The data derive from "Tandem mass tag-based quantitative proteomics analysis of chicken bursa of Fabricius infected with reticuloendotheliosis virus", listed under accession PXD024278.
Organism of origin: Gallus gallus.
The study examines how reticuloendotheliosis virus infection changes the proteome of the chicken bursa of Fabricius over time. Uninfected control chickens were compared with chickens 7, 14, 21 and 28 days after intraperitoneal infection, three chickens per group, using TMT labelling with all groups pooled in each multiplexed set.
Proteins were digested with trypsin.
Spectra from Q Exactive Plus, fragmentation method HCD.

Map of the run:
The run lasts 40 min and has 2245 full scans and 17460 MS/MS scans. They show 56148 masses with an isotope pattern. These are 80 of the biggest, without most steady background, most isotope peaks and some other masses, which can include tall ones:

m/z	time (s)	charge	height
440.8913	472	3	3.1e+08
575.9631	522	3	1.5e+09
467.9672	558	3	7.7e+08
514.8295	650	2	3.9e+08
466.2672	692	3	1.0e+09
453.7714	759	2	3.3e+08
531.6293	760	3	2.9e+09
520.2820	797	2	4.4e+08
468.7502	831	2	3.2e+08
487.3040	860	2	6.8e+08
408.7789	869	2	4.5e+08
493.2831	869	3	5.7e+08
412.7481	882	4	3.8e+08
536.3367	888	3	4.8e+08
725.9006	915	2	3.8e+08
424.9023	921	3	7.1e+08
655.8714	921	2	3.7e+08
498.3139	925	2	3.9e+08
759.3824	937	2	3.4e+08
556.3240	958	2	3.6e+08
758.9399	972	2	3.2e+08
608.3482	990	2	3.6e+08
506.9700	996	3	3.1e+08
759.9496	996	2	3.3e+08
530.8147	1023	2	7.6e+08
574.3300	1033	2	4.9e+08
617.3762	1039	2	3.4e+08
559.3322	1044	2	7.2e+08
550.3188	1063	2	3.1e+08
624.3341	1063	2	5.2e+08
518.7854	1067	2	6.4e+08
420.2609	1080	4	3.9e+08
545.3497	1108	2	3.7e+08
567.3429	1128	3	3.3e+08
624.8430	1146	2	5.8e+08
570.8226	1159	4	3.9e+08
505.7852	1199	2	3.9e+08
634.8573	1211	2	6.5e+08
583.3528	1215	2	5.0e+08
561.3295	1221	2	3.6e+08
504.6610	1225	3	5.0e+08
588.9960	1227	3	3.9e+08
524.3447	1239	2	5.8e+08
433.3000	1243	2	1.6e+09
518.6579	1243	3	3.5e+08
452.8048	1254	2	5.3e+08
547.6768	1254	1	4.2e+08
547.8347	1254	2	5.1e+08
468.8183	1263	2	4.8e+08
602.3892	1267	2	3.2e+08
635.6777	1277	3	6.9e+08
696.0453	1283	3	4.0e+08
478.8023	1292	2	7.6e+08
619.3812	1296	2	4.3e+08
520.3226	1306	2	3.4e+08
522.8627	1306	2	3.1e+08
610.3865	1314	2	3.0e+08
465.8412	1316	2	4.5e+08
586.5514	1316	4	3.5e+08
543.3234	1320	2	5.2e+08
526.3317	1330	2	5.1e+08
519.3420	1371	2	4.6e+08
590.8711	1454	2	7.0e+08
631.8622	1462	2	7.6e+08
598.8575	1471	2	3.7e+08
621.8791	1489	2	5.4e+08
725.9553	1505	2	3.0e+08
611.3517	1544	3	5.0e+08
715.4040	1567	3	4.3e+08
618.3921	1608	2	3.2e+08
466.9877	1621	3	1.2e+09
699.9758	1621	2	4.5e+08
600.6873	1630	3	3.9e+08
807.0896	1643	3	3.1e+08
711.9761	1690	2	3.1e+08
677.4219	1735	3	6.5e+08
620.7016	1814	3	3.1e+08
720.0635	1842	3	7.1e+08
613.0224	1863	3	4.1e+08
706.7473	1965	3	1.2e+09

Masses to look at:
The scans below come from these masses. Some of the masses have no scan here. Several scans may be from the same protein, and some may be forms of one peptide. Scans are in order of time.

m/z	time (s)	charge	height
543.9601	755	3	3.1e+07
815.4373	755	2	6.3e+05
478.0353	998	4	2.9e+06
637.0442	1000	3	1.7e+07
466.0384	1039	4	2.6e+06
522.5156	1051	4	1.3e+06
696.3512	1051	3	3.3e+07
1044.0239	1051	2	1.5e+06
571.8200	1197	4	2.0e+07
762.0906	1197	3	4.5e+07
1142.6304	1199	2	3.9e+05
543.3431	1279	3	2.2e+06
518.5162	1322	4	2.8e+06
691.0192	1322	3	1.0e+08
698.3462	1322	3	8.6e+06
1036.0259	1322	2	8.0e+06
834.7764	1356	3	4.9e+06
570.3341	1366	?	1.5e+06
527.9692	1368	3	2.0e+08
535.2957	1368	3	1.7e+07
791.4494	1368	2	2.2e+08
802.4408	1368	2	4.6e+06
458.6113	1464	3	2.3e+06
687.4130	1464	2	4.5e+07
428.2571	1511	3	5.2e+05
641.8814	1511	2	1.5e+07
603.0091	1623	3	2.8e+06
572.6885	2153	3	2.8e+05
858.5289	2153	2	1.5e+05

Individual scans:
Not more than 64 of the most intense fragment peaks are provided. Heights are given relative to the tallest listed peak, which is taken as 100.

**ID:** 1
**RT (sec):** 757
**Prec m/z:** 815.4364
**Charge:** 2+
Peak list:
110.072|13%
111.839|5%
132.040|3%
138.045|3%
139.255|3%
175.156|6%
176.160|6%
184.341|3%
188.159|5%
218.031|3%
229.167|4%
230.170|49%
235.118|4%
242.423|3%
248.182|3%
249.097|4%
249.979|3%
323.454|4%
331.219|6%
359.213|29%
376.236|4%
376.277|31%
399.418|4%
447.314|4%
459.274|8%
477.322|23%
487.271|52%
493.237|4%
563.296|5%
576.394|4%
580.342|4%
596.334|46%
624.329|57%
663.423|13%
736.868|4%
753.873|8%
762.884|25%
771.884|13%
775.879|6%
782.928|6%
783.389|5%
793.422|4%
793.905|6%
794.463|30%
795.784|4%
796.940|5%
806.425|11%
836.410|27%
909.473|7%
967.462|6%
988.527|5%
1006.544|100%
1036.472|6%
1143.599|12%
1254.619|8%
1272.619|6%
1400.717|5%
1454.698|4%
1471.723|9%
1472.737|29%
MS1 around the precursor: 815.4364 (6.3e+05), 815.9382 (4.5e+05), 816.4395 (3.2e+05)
Proposed sequence: (+229.16)-EQHPDMSVTK(+229.16)
Probability: 0.99
Source protein: Erythrocyte membrane protein band 4.1 like 3 (EPB41L3, A0A8V0XC14)
Peak labels: y1 = 376.28; y2 = 477.32; y3 = 576.39; y4 = 663.42; y5 = 794.46; y7 = 1006.54; y8 = 1143.60; b1 = 359.21; b2 = 487.27; b3 = 624.33; b5 = 836.41; y7-H2O = 988.53; y8-H2O(2+) = 563.30; b7-H2O = 1036.47; a1 = 331.22; a2 = 459.27; a3 = 596.33; precursor-H2O(2+) = 806.43; internal HP = 235.12; imm H = 110.07; tag ion = 230.17

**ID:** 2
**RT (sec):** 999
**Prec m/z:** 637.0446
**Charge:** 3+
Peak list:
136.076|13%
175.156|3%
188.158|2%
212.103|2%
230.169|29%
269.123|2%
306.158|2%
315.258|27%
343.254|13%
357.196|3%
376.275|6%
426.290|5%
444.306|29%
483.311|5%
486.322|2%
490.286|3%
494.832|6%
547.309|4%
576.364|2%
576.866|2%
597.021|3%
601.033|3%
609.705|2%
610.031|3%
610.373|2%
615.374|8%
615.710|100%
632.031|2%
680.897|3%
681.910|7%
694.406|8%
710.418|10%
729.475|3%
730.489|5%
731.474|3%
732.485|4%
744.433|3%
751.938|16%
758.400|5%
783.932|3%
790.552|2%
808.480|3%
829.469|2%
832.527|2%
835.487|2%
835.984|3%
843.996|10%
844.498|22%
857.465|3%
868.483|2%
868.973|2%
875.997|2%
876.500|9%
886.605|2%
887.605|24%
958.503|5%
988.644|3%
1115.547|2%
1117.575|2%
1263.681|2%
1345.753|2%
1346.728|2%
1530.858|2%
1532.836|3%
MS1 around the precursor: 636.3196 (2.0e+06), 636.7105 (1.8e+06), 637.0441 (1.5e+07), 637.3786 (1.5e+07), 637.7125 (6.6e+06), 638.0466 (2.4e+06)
Proposed sequence: (+229.16)-IM(+15.99)GPNYTPGK(+229.16)K(+229.16)
Probability: 0.99
Source protein: Elongation factor 2 (EEF2, Q90705)
Peak labels: y1 = 376.28; y3 = 790.55; y4 = 887.61; y4(2+) = 444.31; y5 = 988.64; y5(2+) = 494.83; y6(2+) = 576.36; y8(2+) = 681.91; y9(2+) = 710.42; y10(2+) = 783.93; b1 = 343.25; b2 = 490.29; b3 = 547.31; b5 = 758.40; y5-NH3(2+) = 486.32; y10-CH4SO(2+) = 751.94; b2-CH4SO = 426.29; b3-CH4SO = 483.31; b5-CH4SO = 694.41; b6-CH4SO = 857.47; a1 = 315.26; precursor-CH4SO(3+) = 615.71; internal GPN = 269.12; imm Y = 136.08; tag ion = 230.17; y6(2+) isotope = 576.87

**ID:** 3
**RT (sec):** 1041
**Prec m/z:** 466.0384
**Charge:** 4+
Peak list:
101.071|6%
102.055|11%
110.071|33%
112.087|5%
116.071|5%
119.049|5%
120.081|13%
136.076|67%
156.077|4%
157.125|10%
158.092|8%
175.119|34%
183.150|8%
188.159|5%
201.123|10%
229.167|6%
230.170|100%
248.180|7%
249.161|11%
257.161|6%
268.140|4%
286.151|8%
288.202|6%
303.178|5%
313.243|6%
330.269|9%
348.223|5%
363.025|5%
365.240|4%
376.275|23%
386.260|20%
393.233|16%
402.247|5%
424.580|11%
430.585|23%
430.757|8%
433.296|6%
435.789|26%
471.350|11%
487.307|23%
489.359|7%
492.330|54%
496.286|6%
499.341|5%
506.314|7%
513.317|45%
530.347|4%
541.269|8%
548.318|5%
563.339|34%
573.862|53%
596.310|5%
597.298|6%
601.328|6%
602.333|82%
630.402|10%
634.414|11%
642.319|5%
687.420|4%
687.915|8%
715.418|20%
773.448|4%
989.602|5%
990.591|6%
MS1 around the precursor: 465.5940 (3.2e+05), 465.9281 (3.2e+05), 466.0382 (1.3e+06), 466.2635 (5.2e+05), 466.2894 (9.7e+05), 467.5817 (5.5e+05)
Proposed sequence: K(+229.16)EDLYLK(+229.16)PIQR
Probability: 0.98
Source protein: Elongation factor 2 (EEF2, Q90705)
Peak labels: y1 = 175.12; y2 = 303.18; y4 = 513.32; y4(2+) = 257.16; y5(2+) = 435.79; y6(2+) = 492.33; y7(2+) = 573.86; y8(2+) = 630.40; y9(2+) = 687.92; b2 = 487.31; b3 = 602.33; b4 = 715.42; b6(2+) = 496.29; y1-NH3 = 158.09; y2-NH3 = 286.15; a1 = 330.27; a4 = 687.42; internal LK(+229.16) = 471.35; internal YLK(+229.16) = 634.41; imm Q = 101.07; imm E = 102.06; imm R-NH3 = 112.09; imm Y = 136.08; tag ion = 230.17

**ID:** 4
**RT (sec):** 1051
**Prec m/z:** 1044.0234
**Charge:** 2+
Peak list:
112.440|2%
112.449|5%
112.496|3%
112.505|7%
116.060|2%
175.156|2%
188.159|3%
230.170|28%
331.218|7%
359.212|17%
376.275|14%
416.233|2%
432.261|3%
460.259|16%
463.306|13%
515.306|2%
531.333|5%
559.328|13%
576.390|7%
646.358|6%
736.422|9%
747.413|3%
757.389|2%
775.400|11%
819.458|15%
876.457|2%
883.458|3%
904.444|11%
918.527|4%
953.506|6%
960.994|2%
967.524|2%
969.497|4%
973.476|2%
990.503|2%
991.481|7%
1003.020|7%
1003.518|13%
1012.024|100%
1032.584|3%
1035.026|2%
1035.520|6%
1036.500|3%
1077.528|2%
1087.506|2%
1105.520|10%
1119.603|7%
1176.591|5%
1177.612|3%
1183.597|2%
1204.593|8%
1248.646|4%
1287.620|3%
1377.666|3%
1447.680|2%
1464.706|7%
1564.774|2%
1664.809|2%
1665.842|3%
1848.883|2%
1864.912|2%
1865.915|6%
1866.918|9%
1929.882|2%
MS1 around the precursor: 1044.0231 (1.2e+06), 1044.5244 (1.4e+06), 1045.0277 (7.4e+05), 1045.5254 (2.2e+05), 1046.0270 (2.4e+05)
Proposed sequence: (+229.16)-ETVSEESNVM(+15.99)C(+57.02)LSK(+229.16)
Probability: 0.99
Source protein: Elongation factor 2 (EEF2, Q90705)
Peak labels: y1 = 376.28; y2 = 463.31; y3 = 576.39; y4 = 736.42; y5 = 883.46; y8 = 1183.60; b1 = 359.21; b2 = 460.26; b3 = 559.33; b4 = 646.36; b5 = 775.40; b6 = 904.44; b7 = 991.48; b8 = 1105.52; b9 = 1204.59; y5-CH4SO = 819.46; y6-CH4SO = 918.53; y8-CH4SO = 1119.60; y9-CH4SO = 1248.65; b5-H2O = 757.39; b8-H2O = 1087.51; b10-CH4SO = 1287.62; a1 = 331.22; a2 = 432.26; a3 = 531.33; a8 = 1077.53; a9 = 1176.59; precursor-CH4SO(2+) = 1012.02; precursor-H2O(2+) = 1035.03; tag ion = 230.17

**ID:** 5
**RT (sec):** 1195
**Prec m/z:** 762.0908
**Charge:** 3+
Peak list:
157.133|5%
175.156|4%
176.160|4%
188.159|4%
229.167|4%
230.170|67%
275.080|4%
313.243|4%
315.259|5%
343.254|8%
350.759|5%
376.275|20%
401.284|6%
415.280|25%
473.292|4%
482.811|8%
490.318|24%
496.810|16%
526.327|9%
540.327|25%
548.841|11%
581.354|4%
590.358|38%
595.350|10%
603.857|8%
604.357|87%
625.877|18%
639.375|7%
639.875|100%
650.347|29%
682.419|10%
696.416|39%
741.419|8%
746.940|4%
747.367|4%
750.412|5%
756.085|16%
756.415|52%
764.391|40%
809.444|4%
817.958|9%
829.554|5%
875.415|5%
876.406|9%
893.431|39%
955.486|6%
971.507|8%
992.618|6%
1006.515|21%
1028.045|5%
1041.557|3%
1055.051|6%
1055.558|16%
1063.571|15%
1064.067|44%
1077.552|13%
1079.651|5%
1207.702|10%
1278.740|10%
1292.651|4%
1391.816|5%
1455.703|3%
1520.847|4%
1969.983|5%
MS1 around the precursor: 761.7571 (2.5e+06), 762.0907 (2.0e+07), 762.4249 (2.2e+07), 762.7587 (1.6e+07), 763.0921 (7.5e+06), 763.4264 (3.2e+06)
Proposed sequence: (+229.16)-LK(+229.16)EYSQALENC(+57.02)NK(+229.16)
Probability: 0.99
Source protein: peptidylprolyl isomerase (FKBP4, A0A3Q2U9P1)
Peak labels: y1 = 376.28; y2 = 490.32; y3 = 650.35; y4 = 764.39; y5 = 893.43; y6 = 1006.52; y7 = 1077.55; y9 = 1292.65; y10 = 1455.70; y12(2+) = 971.51; b1 = 343.25; b2(2+) = 350.76; b3 = 829.55; b3(2+) = 415.28; b4 = 992.62; b4(2+) = 496.81; b5 = 1079.65; b5(2+) = 540.33; b6 = 1207.70; b6(2+) = 604.36; b7 = 1278.74; b7(2+) = 639.88; b8 = 1391.82; b8(2+) = 696.42; b10(2+) = 817.96; y2-NH3 = 473.29; y4-NH3 = 747.37; y5-H2O = 875.42; y5-NH3 = 876.41; b6-H2O(2+) = 595.35; b10-NH3(2+) = 809.44; a1 = 315.26; precursor-H2O(3+) = 756.09; precursor-NH3(3+) = 756.42; internal NC(+57.02) = 275.08; tag ion = 230.17

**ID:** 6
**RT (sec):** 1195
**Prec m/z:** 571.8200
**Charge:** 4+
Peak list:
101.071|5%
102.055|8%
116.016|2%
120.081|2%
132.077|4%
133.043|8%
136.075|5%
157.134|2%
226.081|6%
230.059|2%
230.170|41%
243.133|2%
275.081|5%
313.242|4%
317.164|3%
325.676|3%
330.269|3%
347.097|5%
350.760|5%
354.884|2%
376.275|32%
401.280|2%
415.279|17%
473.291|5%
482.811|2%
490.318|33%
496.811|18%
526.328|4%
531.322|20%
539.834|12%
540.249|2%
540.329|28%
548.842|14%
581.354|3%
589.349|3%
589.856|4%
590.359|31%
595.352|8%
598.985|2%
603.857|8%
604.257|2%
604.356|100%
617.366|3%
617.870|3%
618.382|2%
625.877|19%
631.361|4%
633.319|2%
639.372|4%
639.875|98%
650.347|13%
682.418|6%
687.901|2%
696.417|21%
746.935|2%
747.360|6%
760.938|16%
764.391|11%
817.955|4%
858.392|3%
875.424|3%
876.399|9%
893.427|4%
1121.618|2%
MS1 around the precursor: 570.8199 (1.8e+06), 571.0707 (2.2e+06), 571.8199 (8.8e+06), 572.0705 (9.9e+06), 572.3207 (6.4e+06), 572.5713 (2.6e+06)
Same neutral mass as scan 5, in a different charge state and at about the same time. Recurring here: that scan's b7(2+), b8(2+), b10(2+), y1, y2, y3, y4 and y5.
Proposed sequence: (+229.16)-LK(+229.16)EYSQALENC(+57.02)NK(+229.16)
Probability: 0.99
Source protein: peptidylprolyl isomerase (FKBP4, A0A3Q2U9P1)
Peak labels: y1 = 376.28; y2 = 490.32; y3 = 650.35; y3(2+) = 325.68; y4 = 764.39; y5 = 893.43; b2(2+) = 350.76; b3(2+) = 415.28; b4(2+) = 496.81; b5(2+) = 540.33; b6(2+) = 604.36; b7(2+) = 639.88; b8(2+) = 696.42; b9(2+) = 760.94; b10(2+) = 817.96; y2-NH3 = 473.29; y3-NH3 = 633.32; y3-NH3(2+) = 317.16; y4-NH3 = 747.36; y5-H2O = 875.42; y5-NH3 = 876.40; b5-H2O(2+) = 531.32; b6-H2O(2+) = 595.35; b7-NH3(2+) = 631.36; b8-NH3(2+) = 687.90; internal LE = 243.13; internal NC(+57.02) = 275.08; imm Q = 101.07; imm E = 102.06; imm C(cam) = 133.04; imm Y = 136.08; tag ion = 230.17

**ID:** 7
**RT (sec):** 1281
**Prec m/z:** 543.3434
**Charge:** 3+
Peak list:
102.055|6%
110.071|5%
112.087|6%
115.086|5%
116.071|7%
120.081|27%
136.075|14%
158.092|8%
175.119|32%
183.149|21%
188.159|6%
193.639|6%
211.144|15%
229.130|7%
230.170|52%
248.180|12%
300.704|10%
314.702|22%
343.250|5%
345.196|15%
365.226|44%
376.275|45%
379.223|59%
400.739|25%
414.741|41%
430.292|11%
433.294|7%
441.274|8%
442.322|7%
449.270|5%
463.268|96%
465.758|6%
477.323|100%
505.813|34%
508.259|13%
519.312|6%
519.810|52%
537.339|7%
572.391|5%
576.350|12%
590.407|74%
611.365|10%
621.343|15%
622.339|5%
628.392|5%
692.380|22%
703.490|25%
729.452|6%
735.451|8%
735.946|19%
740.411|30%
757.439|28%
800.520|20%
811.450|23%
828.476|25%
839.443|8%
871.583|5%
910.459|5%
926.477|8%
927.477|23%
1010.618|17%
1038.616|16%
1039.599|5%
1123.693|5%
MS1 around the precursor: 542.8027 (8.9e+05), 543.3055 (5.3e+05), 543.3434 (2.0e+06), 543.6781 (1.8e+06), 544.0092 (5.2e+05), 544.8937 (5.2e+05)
Proposed sequence: (+229.16)-RLEEAPLLTK(+229.16)
Probability: 0.99
Source protein: ASPSCR1, UBX domain containing tether for SLC2A4 (ASPSCR1, A0A8V1AMD8)
Peak labels: y1 = 376.28; y2 = 477.32; y3 = 590.41; y4 = 703.49; y6 = 871.58; b1(2+) = 193.64; b3 = 628.39; b3(2+) = 314.70; b4 = 757.44; b4(2+) = 379.22; b5 = 828.48; b5(2+) = 414.74; b6(2+) = 463.27; b7 = 1038.62; b7(2+) = 519.81; b8(2+) = 576.35; y3-H2O = 572.39; b3-NH3 = 611.37; b4-NH3 = 740.41; b5-NH3 = 811.45; a7 = 1010.62; precursor-H2O(3+) = 537.34; internal PL-CO = 183.15; internal PL = 211.14; imm E = 102.06; imm R-NH3 = 112.09; tag ion = 230.17

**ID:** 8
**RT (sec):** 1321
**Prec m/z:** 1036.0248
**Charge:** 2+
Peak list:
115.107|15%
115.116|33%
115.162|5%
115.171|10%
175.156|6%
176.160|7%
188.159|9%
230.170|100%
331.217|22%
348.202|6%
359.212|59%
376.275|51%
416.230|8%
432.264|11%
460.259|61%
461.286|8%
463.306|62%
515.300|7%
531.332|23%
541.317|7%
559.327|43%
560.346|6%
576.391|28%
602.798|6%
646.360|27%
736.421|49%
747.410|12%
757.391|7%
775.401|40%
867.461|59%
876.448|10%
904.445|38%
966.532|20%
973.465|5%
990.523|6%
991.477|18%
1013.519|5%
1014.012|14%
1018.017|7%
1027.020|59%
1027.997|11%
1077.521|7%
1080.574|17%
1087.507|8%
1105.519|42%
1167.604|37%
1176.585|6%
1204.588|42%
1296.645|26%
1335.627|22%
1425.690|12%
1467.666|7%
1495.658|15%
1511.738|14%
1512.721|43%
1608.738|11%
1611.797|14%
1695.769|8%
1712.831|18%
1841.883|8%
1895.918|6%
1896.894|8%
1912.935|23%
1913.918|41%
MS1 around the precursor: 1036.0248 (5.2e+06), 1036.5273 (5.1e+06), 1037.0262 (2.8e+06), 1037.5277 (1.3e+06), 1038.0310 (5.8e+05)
Compared with scan 4, the neutral mass is about 16.00 Da lighter. The peaks in common include scan 4's b6, b7, b8, b9, y1, y2, y3 and y4. Shifted by that mass: scan 4's y5 to 867.46, y8 to 1167.60.
Proposed sequence: (+229.16)-ETVSEESNVMC(+57.02)LSK(+229.16)
Probability: 0.99
Source protein: Elongation factor 2 (EEF2, Q90705)
Peak labels: y1 = 376.28; y2 = 463.31; y3 = 576.39; y4 = 736.42; y5 = 867.46; y6 = 966.53; y7 = 1080.57; y8 = 1167.60; y9 = 1296.65; y10 = 1425.69; y11 = 1512.72; y12 = 1611.80; y13 = 1712.83; b1 = 359.21; b2 = 460.26; b3 = 559.33; b4 = 646.36; b5 = 775.40; b6 = 904.45; b7 = 991.48; b8 = 1105.52; b9 = 1204.59; b10 = 1335.63; b11 = 1495.66; b12 = 1608.74; b13 = 1695.77; b3-H2O = 541.32; b5-H2O = 757.39; b7-H2O = 973.47; b8-H2O = 1087.51; a1 = 331.22; a2 = 432.26; a3 = 531.33; a5 = 747.41; a6 = 876.45; a8 = 1077.52; a9 = 1176.59; a11 = 1467.67; precursor-H2O(2+) = 1027.02; tag ion = 230.17

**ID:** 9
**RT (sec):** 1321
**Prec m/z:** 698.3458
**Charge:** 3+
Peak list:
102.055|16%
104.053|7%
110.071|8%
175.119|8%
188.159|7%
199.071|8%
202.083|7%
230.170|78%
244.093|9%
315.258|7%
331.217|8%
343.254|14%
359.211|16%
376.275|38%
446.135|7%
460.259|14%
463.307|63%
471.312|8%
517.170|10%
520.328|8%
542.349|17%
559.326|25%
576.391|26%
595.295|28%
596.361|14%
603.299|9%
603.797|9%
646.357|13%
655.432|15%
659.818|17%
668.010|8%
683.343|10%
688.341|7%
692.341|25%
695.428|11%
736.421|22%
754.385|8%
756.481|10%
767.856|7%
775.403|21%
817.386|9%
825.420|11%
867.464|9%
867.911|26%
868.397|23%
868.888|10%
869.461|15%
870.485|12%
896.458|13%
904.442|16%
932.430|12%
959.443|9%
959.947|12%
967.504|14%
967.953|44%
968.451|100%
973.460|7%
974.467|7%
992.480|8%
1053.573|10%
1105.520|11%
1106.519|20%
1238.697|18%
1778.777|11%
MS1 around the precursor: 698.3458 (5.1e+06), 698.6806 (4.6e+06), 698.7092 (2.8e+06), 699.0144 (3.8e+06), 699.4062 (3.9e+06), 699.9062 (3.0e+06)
Proposed sequence: unknown

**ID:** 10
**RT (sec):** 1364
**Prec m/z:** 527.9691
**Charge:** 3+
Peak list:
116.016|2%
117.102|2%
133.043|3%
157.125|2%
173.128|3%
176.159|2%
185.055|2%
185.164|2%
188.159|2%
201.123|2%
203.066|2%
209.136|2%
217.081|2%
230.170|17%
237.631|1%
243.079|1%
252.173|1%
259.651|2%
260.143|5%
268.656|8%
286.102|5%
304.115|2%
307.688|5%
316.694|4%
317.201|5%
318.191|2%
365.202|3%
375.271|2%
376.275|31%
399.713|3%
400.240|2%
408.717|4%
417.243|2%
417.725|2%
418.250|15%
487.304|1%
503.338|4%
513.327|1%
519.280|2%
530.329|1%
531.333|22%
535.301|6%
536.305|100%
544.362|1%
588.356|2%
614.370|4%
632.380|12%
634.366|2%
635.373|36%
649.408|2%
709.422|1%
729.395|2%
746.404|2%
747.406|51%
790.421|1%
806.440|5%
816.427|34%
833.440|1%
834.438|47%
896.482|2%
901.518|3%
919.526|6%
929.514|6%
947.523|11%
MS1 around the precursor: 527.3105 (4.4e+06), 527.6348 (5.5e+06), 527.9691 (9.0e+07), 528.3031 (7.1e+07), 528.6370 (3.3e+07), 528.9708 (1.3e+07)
Proposed sequence: (+229.16)-STLTDSLVC(+57.02)K(+229.16)
Probability: 0.99
Source protein: Elongation factor 2 (EEF2, Q90705)
Peak labels: y1 = 376.28; y2 = 536.31; y2(2+) = 268.66; y3 = 635.37; y3(2+) = 318.19; b1 = 317.20; b2 = 418.25; b3 = 531.33; b4 = 632.38; b5 = 747.41; b6 = 834.44; b7 = 947.52; y2-NH3 = 519.28; y2-NH3(2+) = 260.14; b2-H2O = 400.24; b3-H2O = 513.33; b4-H2O = 614.37; b5-H2O = 729.40; b6-H2O = 816.43; b7-H2O = 929.51; a3 = 503.34; a6 = 806.44; a7 = 919.53; internal SL-CO = 173.13; internal DS-H2O = 185.06; internal SL = 201.12; internal DS = 203.07; internal TD = 217.08; internal TDS-H2O = 286.10; internal TDS = 304.12; imm C(cam) = 133.04; tag ion = 230.17

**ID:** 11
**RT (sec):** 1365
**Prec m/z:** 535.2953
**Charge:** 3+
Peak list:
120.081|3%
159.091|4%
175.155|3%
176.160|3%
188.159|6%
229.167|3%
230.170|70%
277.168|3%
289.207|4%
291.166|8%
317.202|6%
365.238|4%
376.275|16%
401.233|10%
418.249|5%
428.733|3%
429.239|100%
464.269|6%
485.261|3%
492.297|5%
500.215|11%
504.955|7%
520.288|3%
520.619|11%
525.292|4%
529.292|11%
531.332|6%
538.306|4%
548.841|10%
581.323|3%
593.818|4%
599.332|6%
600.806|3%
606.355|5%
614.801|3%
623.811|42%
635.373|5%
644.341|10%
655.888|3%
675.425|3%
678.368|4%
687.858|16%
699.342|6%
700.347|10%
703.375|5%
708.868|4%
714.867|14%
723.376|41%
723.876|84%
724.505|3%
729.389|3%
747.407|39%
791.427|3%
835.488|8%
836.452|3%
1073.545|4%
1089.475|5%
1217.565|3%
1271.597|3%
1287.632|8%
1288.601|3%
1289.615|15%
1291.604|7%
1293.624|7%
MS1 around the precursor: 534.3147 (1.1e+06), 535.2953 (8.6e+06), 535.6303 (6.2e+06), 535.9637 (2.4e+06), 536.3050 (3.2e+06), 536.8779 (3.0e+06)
Proposed sequence: (+229.16)-STLTDSLVC(+57.02)K(+229.16) and a sodium ion in place of a proton (+21.982 Da), position not fixed by the fragments
Probability: 0.40
Source protein: Elongation factor 2 (EEF2, Q90705), if the peptide is right
Peak labels: y1 = 376.28; y3 = 635.37; y5 = 835.49; y7 = 1073.55; y8(2+) = 593.82; y9(2+) = 644.34; b1 = 317.20; b2 = 418.25; b3 = 531.33; a1 = 289.21; precursor-H2O(3+) = 529.29; tag ion = 230.17

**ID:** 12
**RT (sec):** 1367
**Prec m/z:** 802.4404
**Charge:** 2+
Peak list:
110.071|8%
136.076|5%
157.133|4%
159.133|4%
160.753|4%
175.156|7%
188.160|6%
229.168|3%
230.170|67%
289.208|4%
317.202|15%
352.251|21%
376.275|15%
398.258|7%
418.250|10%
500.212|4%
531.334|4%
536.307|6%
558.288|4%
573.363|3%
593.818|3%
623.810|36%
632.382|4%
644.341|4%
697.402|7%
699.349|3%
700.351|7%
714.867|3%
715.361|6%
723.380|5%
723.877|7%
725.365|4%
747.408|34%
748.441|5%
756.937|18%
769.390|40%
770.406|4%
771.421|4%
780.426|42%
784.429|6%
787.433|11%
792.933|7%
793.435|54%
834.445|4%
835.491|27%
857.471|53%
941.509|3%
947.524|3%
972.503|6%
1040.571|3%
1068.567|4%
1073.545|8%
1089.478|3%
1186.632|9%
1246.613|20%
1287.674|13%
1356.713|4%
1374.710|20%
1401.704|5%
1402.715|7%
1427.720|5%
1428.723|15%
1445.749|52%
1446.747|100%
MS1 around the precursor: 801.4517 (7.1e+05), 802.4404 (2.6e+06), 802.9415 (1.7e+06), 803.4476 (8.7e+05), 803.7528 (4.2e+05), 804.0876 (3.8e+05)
Proposed sequence: unidentified

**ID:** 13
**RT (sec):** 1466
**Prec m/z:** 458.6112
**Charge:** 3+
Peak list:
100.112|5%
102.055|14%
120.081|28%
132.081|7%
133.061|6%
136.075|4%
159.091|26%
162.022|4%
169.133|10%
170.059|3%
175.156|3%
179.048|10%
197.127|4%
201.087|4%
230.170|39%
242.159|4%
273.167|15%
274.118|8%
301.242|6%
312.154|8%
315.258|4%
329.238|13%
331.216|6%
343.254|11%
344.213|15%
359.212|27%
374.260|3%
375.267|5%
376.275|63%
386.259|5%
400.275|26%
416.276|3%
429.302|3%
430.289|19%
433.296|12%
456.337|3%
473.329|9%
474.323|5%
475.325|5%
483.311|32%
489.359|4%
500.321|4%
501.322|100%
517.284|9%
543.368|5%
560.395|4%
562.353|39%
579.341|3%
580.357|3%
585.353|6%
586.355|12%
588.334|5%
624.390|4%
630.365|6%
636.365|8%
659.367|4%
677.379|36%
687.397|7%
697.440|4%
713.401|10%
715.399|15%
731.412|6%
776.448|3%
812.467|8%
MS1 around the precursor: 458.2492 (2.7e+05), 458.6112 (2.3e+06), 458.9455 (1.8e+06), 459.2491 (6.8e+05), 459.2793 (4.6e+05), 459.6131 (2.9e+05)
Proposed sequence: (+229.16)-VATPVDWK(+229.16)
Probability: 0.99
Source protein: Peroxiredoxin-6 (PRDX6, Q5ZJF4)
Peak labels: y1 = 376.28; y2 = 562.35; y3 = 677.38; y4 = 776.45; b1 = 329.24; b2 = 400.28; b3 = 501.32; b5 = 697.44; b6 = 812.47; y2-NH3(2+) = 273.17; y3-H2O = 659.37; b3-H2O = 483.31; a1 = 301.24; a3 = 473.33; internal PV-CO = 169.13; internal PV = 197.13; internal PVD = 312.15; imm W = 159.09; tag ion = 230.17

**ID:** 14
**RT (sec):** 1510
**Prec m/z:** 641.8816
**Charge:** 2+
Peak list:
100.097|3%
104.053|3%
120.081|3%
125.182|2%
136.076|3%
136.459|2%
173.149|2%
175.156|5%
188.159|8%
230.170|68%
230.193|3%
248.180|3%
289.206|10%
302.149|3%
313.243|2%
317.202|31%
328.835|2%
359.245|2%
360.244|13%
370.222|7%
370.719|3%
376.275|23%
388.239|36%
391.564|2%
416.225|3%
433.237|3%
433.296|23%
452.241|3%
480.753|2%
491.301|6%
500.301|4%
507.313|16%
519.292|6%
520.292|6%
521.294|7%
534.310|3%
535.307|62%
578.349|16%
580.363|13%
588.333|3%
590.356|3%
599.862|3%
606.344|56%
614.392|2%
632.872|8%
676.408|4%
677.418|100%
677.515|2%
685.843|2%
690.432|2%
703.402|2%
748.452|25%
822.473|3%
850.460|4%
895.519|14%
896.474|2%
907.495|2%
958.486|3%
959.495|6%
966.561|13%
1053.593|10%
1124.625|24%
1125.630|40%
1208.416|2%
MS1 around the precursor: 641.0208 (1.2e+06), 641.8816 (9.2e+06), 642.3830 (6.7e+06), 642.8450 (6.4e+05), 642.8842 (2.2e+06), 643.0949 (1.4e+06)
Proposed sequence: (+229.16)-SAFAPFGK(+229.16)
Probability: 0.99
Source protein: Nucleolysin TIAR (TIAL1, A0A8V0X982)
Peak labels: y1 = 376.28; y2 = 433.30; y3 = 580.36; y4 = 677.42; y5 = 748.45; y6 = 895.52; y7 = 966.56; b1 = 317.20; b2 = 388.24; b3 = 535.31; b4 = 606.34; b5 = 703.40; b6 = 850.46; b7 = 907.50; y1-NH3 = 359.25; b4-H2O = 588.33; a1 = 289.21; a2 = 360.24; a3 = 507.31; a4 = 578.35; a6 = 822.47; precursor-H2O(2+) = 632.87; internal PFG = 302.15; imm F = 120.08; tag ion = 230.17

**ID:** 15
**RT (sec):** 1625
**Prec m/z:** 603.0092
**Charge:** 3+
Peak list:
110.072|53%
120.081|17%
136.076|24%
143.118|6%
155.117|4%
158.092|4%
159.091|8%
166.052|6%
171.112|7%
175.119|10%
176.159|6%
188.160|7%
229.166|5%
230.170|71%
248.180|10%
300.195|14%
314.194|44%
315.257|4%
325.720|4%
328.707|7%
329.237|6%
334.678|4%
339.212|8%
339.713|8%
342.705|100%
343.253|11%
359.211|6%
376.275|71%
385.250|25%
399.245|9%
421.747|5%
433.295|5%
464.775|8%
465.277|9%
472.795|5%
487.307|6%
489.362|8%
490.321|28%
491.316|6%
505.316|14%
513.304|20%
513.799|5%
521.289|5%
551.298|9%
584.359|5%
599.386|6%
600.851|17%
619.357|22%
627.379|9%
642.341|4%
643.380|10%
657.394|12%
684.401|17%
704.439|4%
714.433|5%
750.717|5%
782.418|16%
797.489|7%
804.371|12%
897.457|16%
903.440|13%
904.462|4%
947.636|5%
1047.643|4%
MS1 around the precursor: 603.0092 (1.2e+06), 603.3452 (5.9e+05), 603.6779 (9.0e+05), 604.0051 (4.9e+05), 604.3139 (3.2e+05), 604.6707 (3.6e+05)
Proposed sequence: (+229.16)-LFHGILDYNEK(+229.16)
Probability: 0.99
Source protein: Phytanoyl-CoA dioxygenase, peroxisomal (PHYH, A0A8V0XTN6)
Peak labels: y1 = 376.28; y2 = 505.32; y3 = 619.36; y4 = 782.42; y5 = 897.46; b1 = 343.25; b2 = 490.32; b3 = 627.38; b3(2+) = 314.19; b4 = 684.40; b4(2+) = 342.71; b5 = 797.49; b5(2+) = 399.25; b7(2+) = 513.30; y2-H2O = 487.31; a1 = 315.26; a3 = 599.39; internal GI-CO = 143.12; internal GI = 171.11; imm H = 110.07; imm F = 120.08; imm Y = 136.08; tag ion = 230.17

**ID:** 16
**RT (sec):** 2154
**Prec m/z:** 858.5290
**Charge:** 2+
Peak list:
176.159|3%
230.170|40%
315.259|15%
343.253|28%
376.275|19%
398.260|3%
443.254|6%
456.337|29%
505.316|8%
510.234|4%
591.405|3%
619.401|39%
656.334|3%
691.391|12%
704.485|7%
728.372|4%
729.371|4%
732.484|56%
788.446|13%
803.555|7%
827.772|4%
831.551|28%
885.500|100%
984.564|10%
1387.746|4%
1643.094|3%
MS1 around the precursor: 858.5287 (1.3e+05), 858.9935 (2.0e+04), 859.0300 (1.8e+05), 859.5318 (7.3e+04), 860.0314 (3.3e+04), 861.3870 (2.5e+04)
Proposed sequence: (+229.16)-ILYLVPPWEK(+229.16)
Probability: 0.99
Source protein: Prolyl 3-hydroxylase OGFOD1 (OGFOD1, F1NBM0)
Peak labels: y1 = 376.28; y2 = 505.32; y3 = 691.39; y4 = 788.45; y5 = 885.50; y5(2+) = 443.25; y6 = 984.56; b1 = 343.25; b2 = 456.34; b3 = 619.40; b4 = 732.48; b5 = 831.55; a1 = 315.26; a3 = 591.41; a4 = 704.49; a5 = 803.56; internal PPWE = 510.23; tag ion = 230.17

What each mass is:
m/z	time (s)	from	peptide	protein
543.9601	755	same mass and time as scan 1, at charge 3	(+229.16)-EQHPDMSVTK(+229.16)	EPB41L3
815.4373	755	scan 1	(+229.16)-EQHPDMSVTK(+229.16)	EPB41L3
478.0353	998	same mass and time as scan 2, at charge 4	(+229.16)-IM(+15.99)GPNYTPGK(+229.16)K(+229.16)	EEF2
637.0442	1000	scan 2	(+229.16)-IM(+15.99)GPNYTPGK(+229.16)K(+229.16)	EEF2
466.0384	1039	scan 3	K(+229.16)EDLYLK(+229.16)PIQR	EEF2
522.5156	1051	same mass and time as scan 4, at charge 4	(+229.16)-ETVSEESNVM(+15.99)C(+57.02)LSK(+229.16)	EEF2
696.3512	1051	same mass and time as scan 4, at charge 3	(+229.16)-ETVSEESNVM(+15.99)C(+57.02)LSK(+229.16)	EEF2
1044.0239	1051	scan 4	(+229.16)-ETVSEESNVM(+15.99)C(+57.02)LSK(+229.16)	EEF2
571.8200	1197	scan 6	(+229.16)-LK(+229.16)EYSQALENC(+57.02)NK(+229.16)	FKBP4
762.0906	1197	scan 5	(+229.16)-LK(+229.16)EYSQALENC(+57.02)NK(+229.16)	FKBP4
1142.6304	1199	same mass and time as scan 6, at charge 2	(+229.16)-LK(+229.16)EYSQALENC(+57.02)NK(+229.16)	FKBP4
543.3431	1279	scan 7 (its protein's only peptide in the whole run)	(+229.16)-RLEEAPLLTK(+229.16)	ASPSCR1 (rests on one peptide)
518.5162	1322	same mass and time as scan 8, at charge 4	(+229.16)-ETVSEESNVMC(+57.02)LSK(+229.16)	EEF2
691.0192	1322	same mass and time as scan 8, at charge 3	(+229.16)-ETVSEESNVMC(+57.02)LSK(+229.16)	EEF2
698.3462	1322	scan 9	unknown	-
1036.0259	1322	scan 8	(+229.16)-ETVSEESNVMC(+57.02)LSK(+229.16)	EEF2
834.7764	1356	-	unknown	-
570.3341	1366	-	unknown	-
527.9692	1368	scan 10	(+229.16)-STLTDSLVC(+57.02)K(+229.16)	EEF2
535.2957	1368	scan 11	(+229.16)-STLTDSLVC(+57.02)K(+229.16) + a sodium ion in place of a proton (+21.982 Da) (site open) (only a guess)	EEF2, if the peptide is right
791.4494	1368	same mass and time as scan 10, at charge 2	(+229.16)-STLTDSLVC(+57.02)K(+229.16)	EEF2
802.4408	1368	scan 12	unknown	-
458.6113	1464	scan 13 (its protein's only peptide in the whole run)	(+229.16)-VATPVDWK(+229.16)	PRDX6 (rests on one peptide)
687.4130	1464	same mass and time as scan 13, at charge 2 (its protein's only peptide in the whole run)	(+229.16)-VATPVDWK(+229.16)	PRDX6 (rests on one peptide)
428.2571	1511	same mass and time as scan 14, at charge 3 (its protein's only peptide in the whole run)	(+229.16)-SAFAPFGK(+229.16)	TIAL1 (rests on one peptide)
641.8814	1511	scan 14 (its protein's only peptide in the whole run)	(+229.16)-SAFAPFGK(+229.16)	TIAL1 (rests on one peptide)
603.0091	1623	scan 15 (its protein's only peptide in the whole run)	(+229.16)-LFHGILDYNEK(+229.16)	PHYH (rests on one peptide)
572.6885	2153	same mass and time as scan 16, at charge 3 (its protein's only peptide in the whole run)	(+229.16)-ILYLVPPWEK(+229.16)	OGFOD1 (rests on one peptide)
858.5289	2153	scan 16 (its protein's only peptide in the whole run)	(+229.16)-ILYLVPPWEK(+229.16)	OGFOD1 (rests on one peptide)

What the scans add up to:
- Scans 2, 3, 4, 8 and 10: 4 peptides of Elongation factor 2 (EEF2, Q90705). These scans cover residues 33-42, 429-449 and 581-594 of its 858 residues. Scan 11 may belong here too.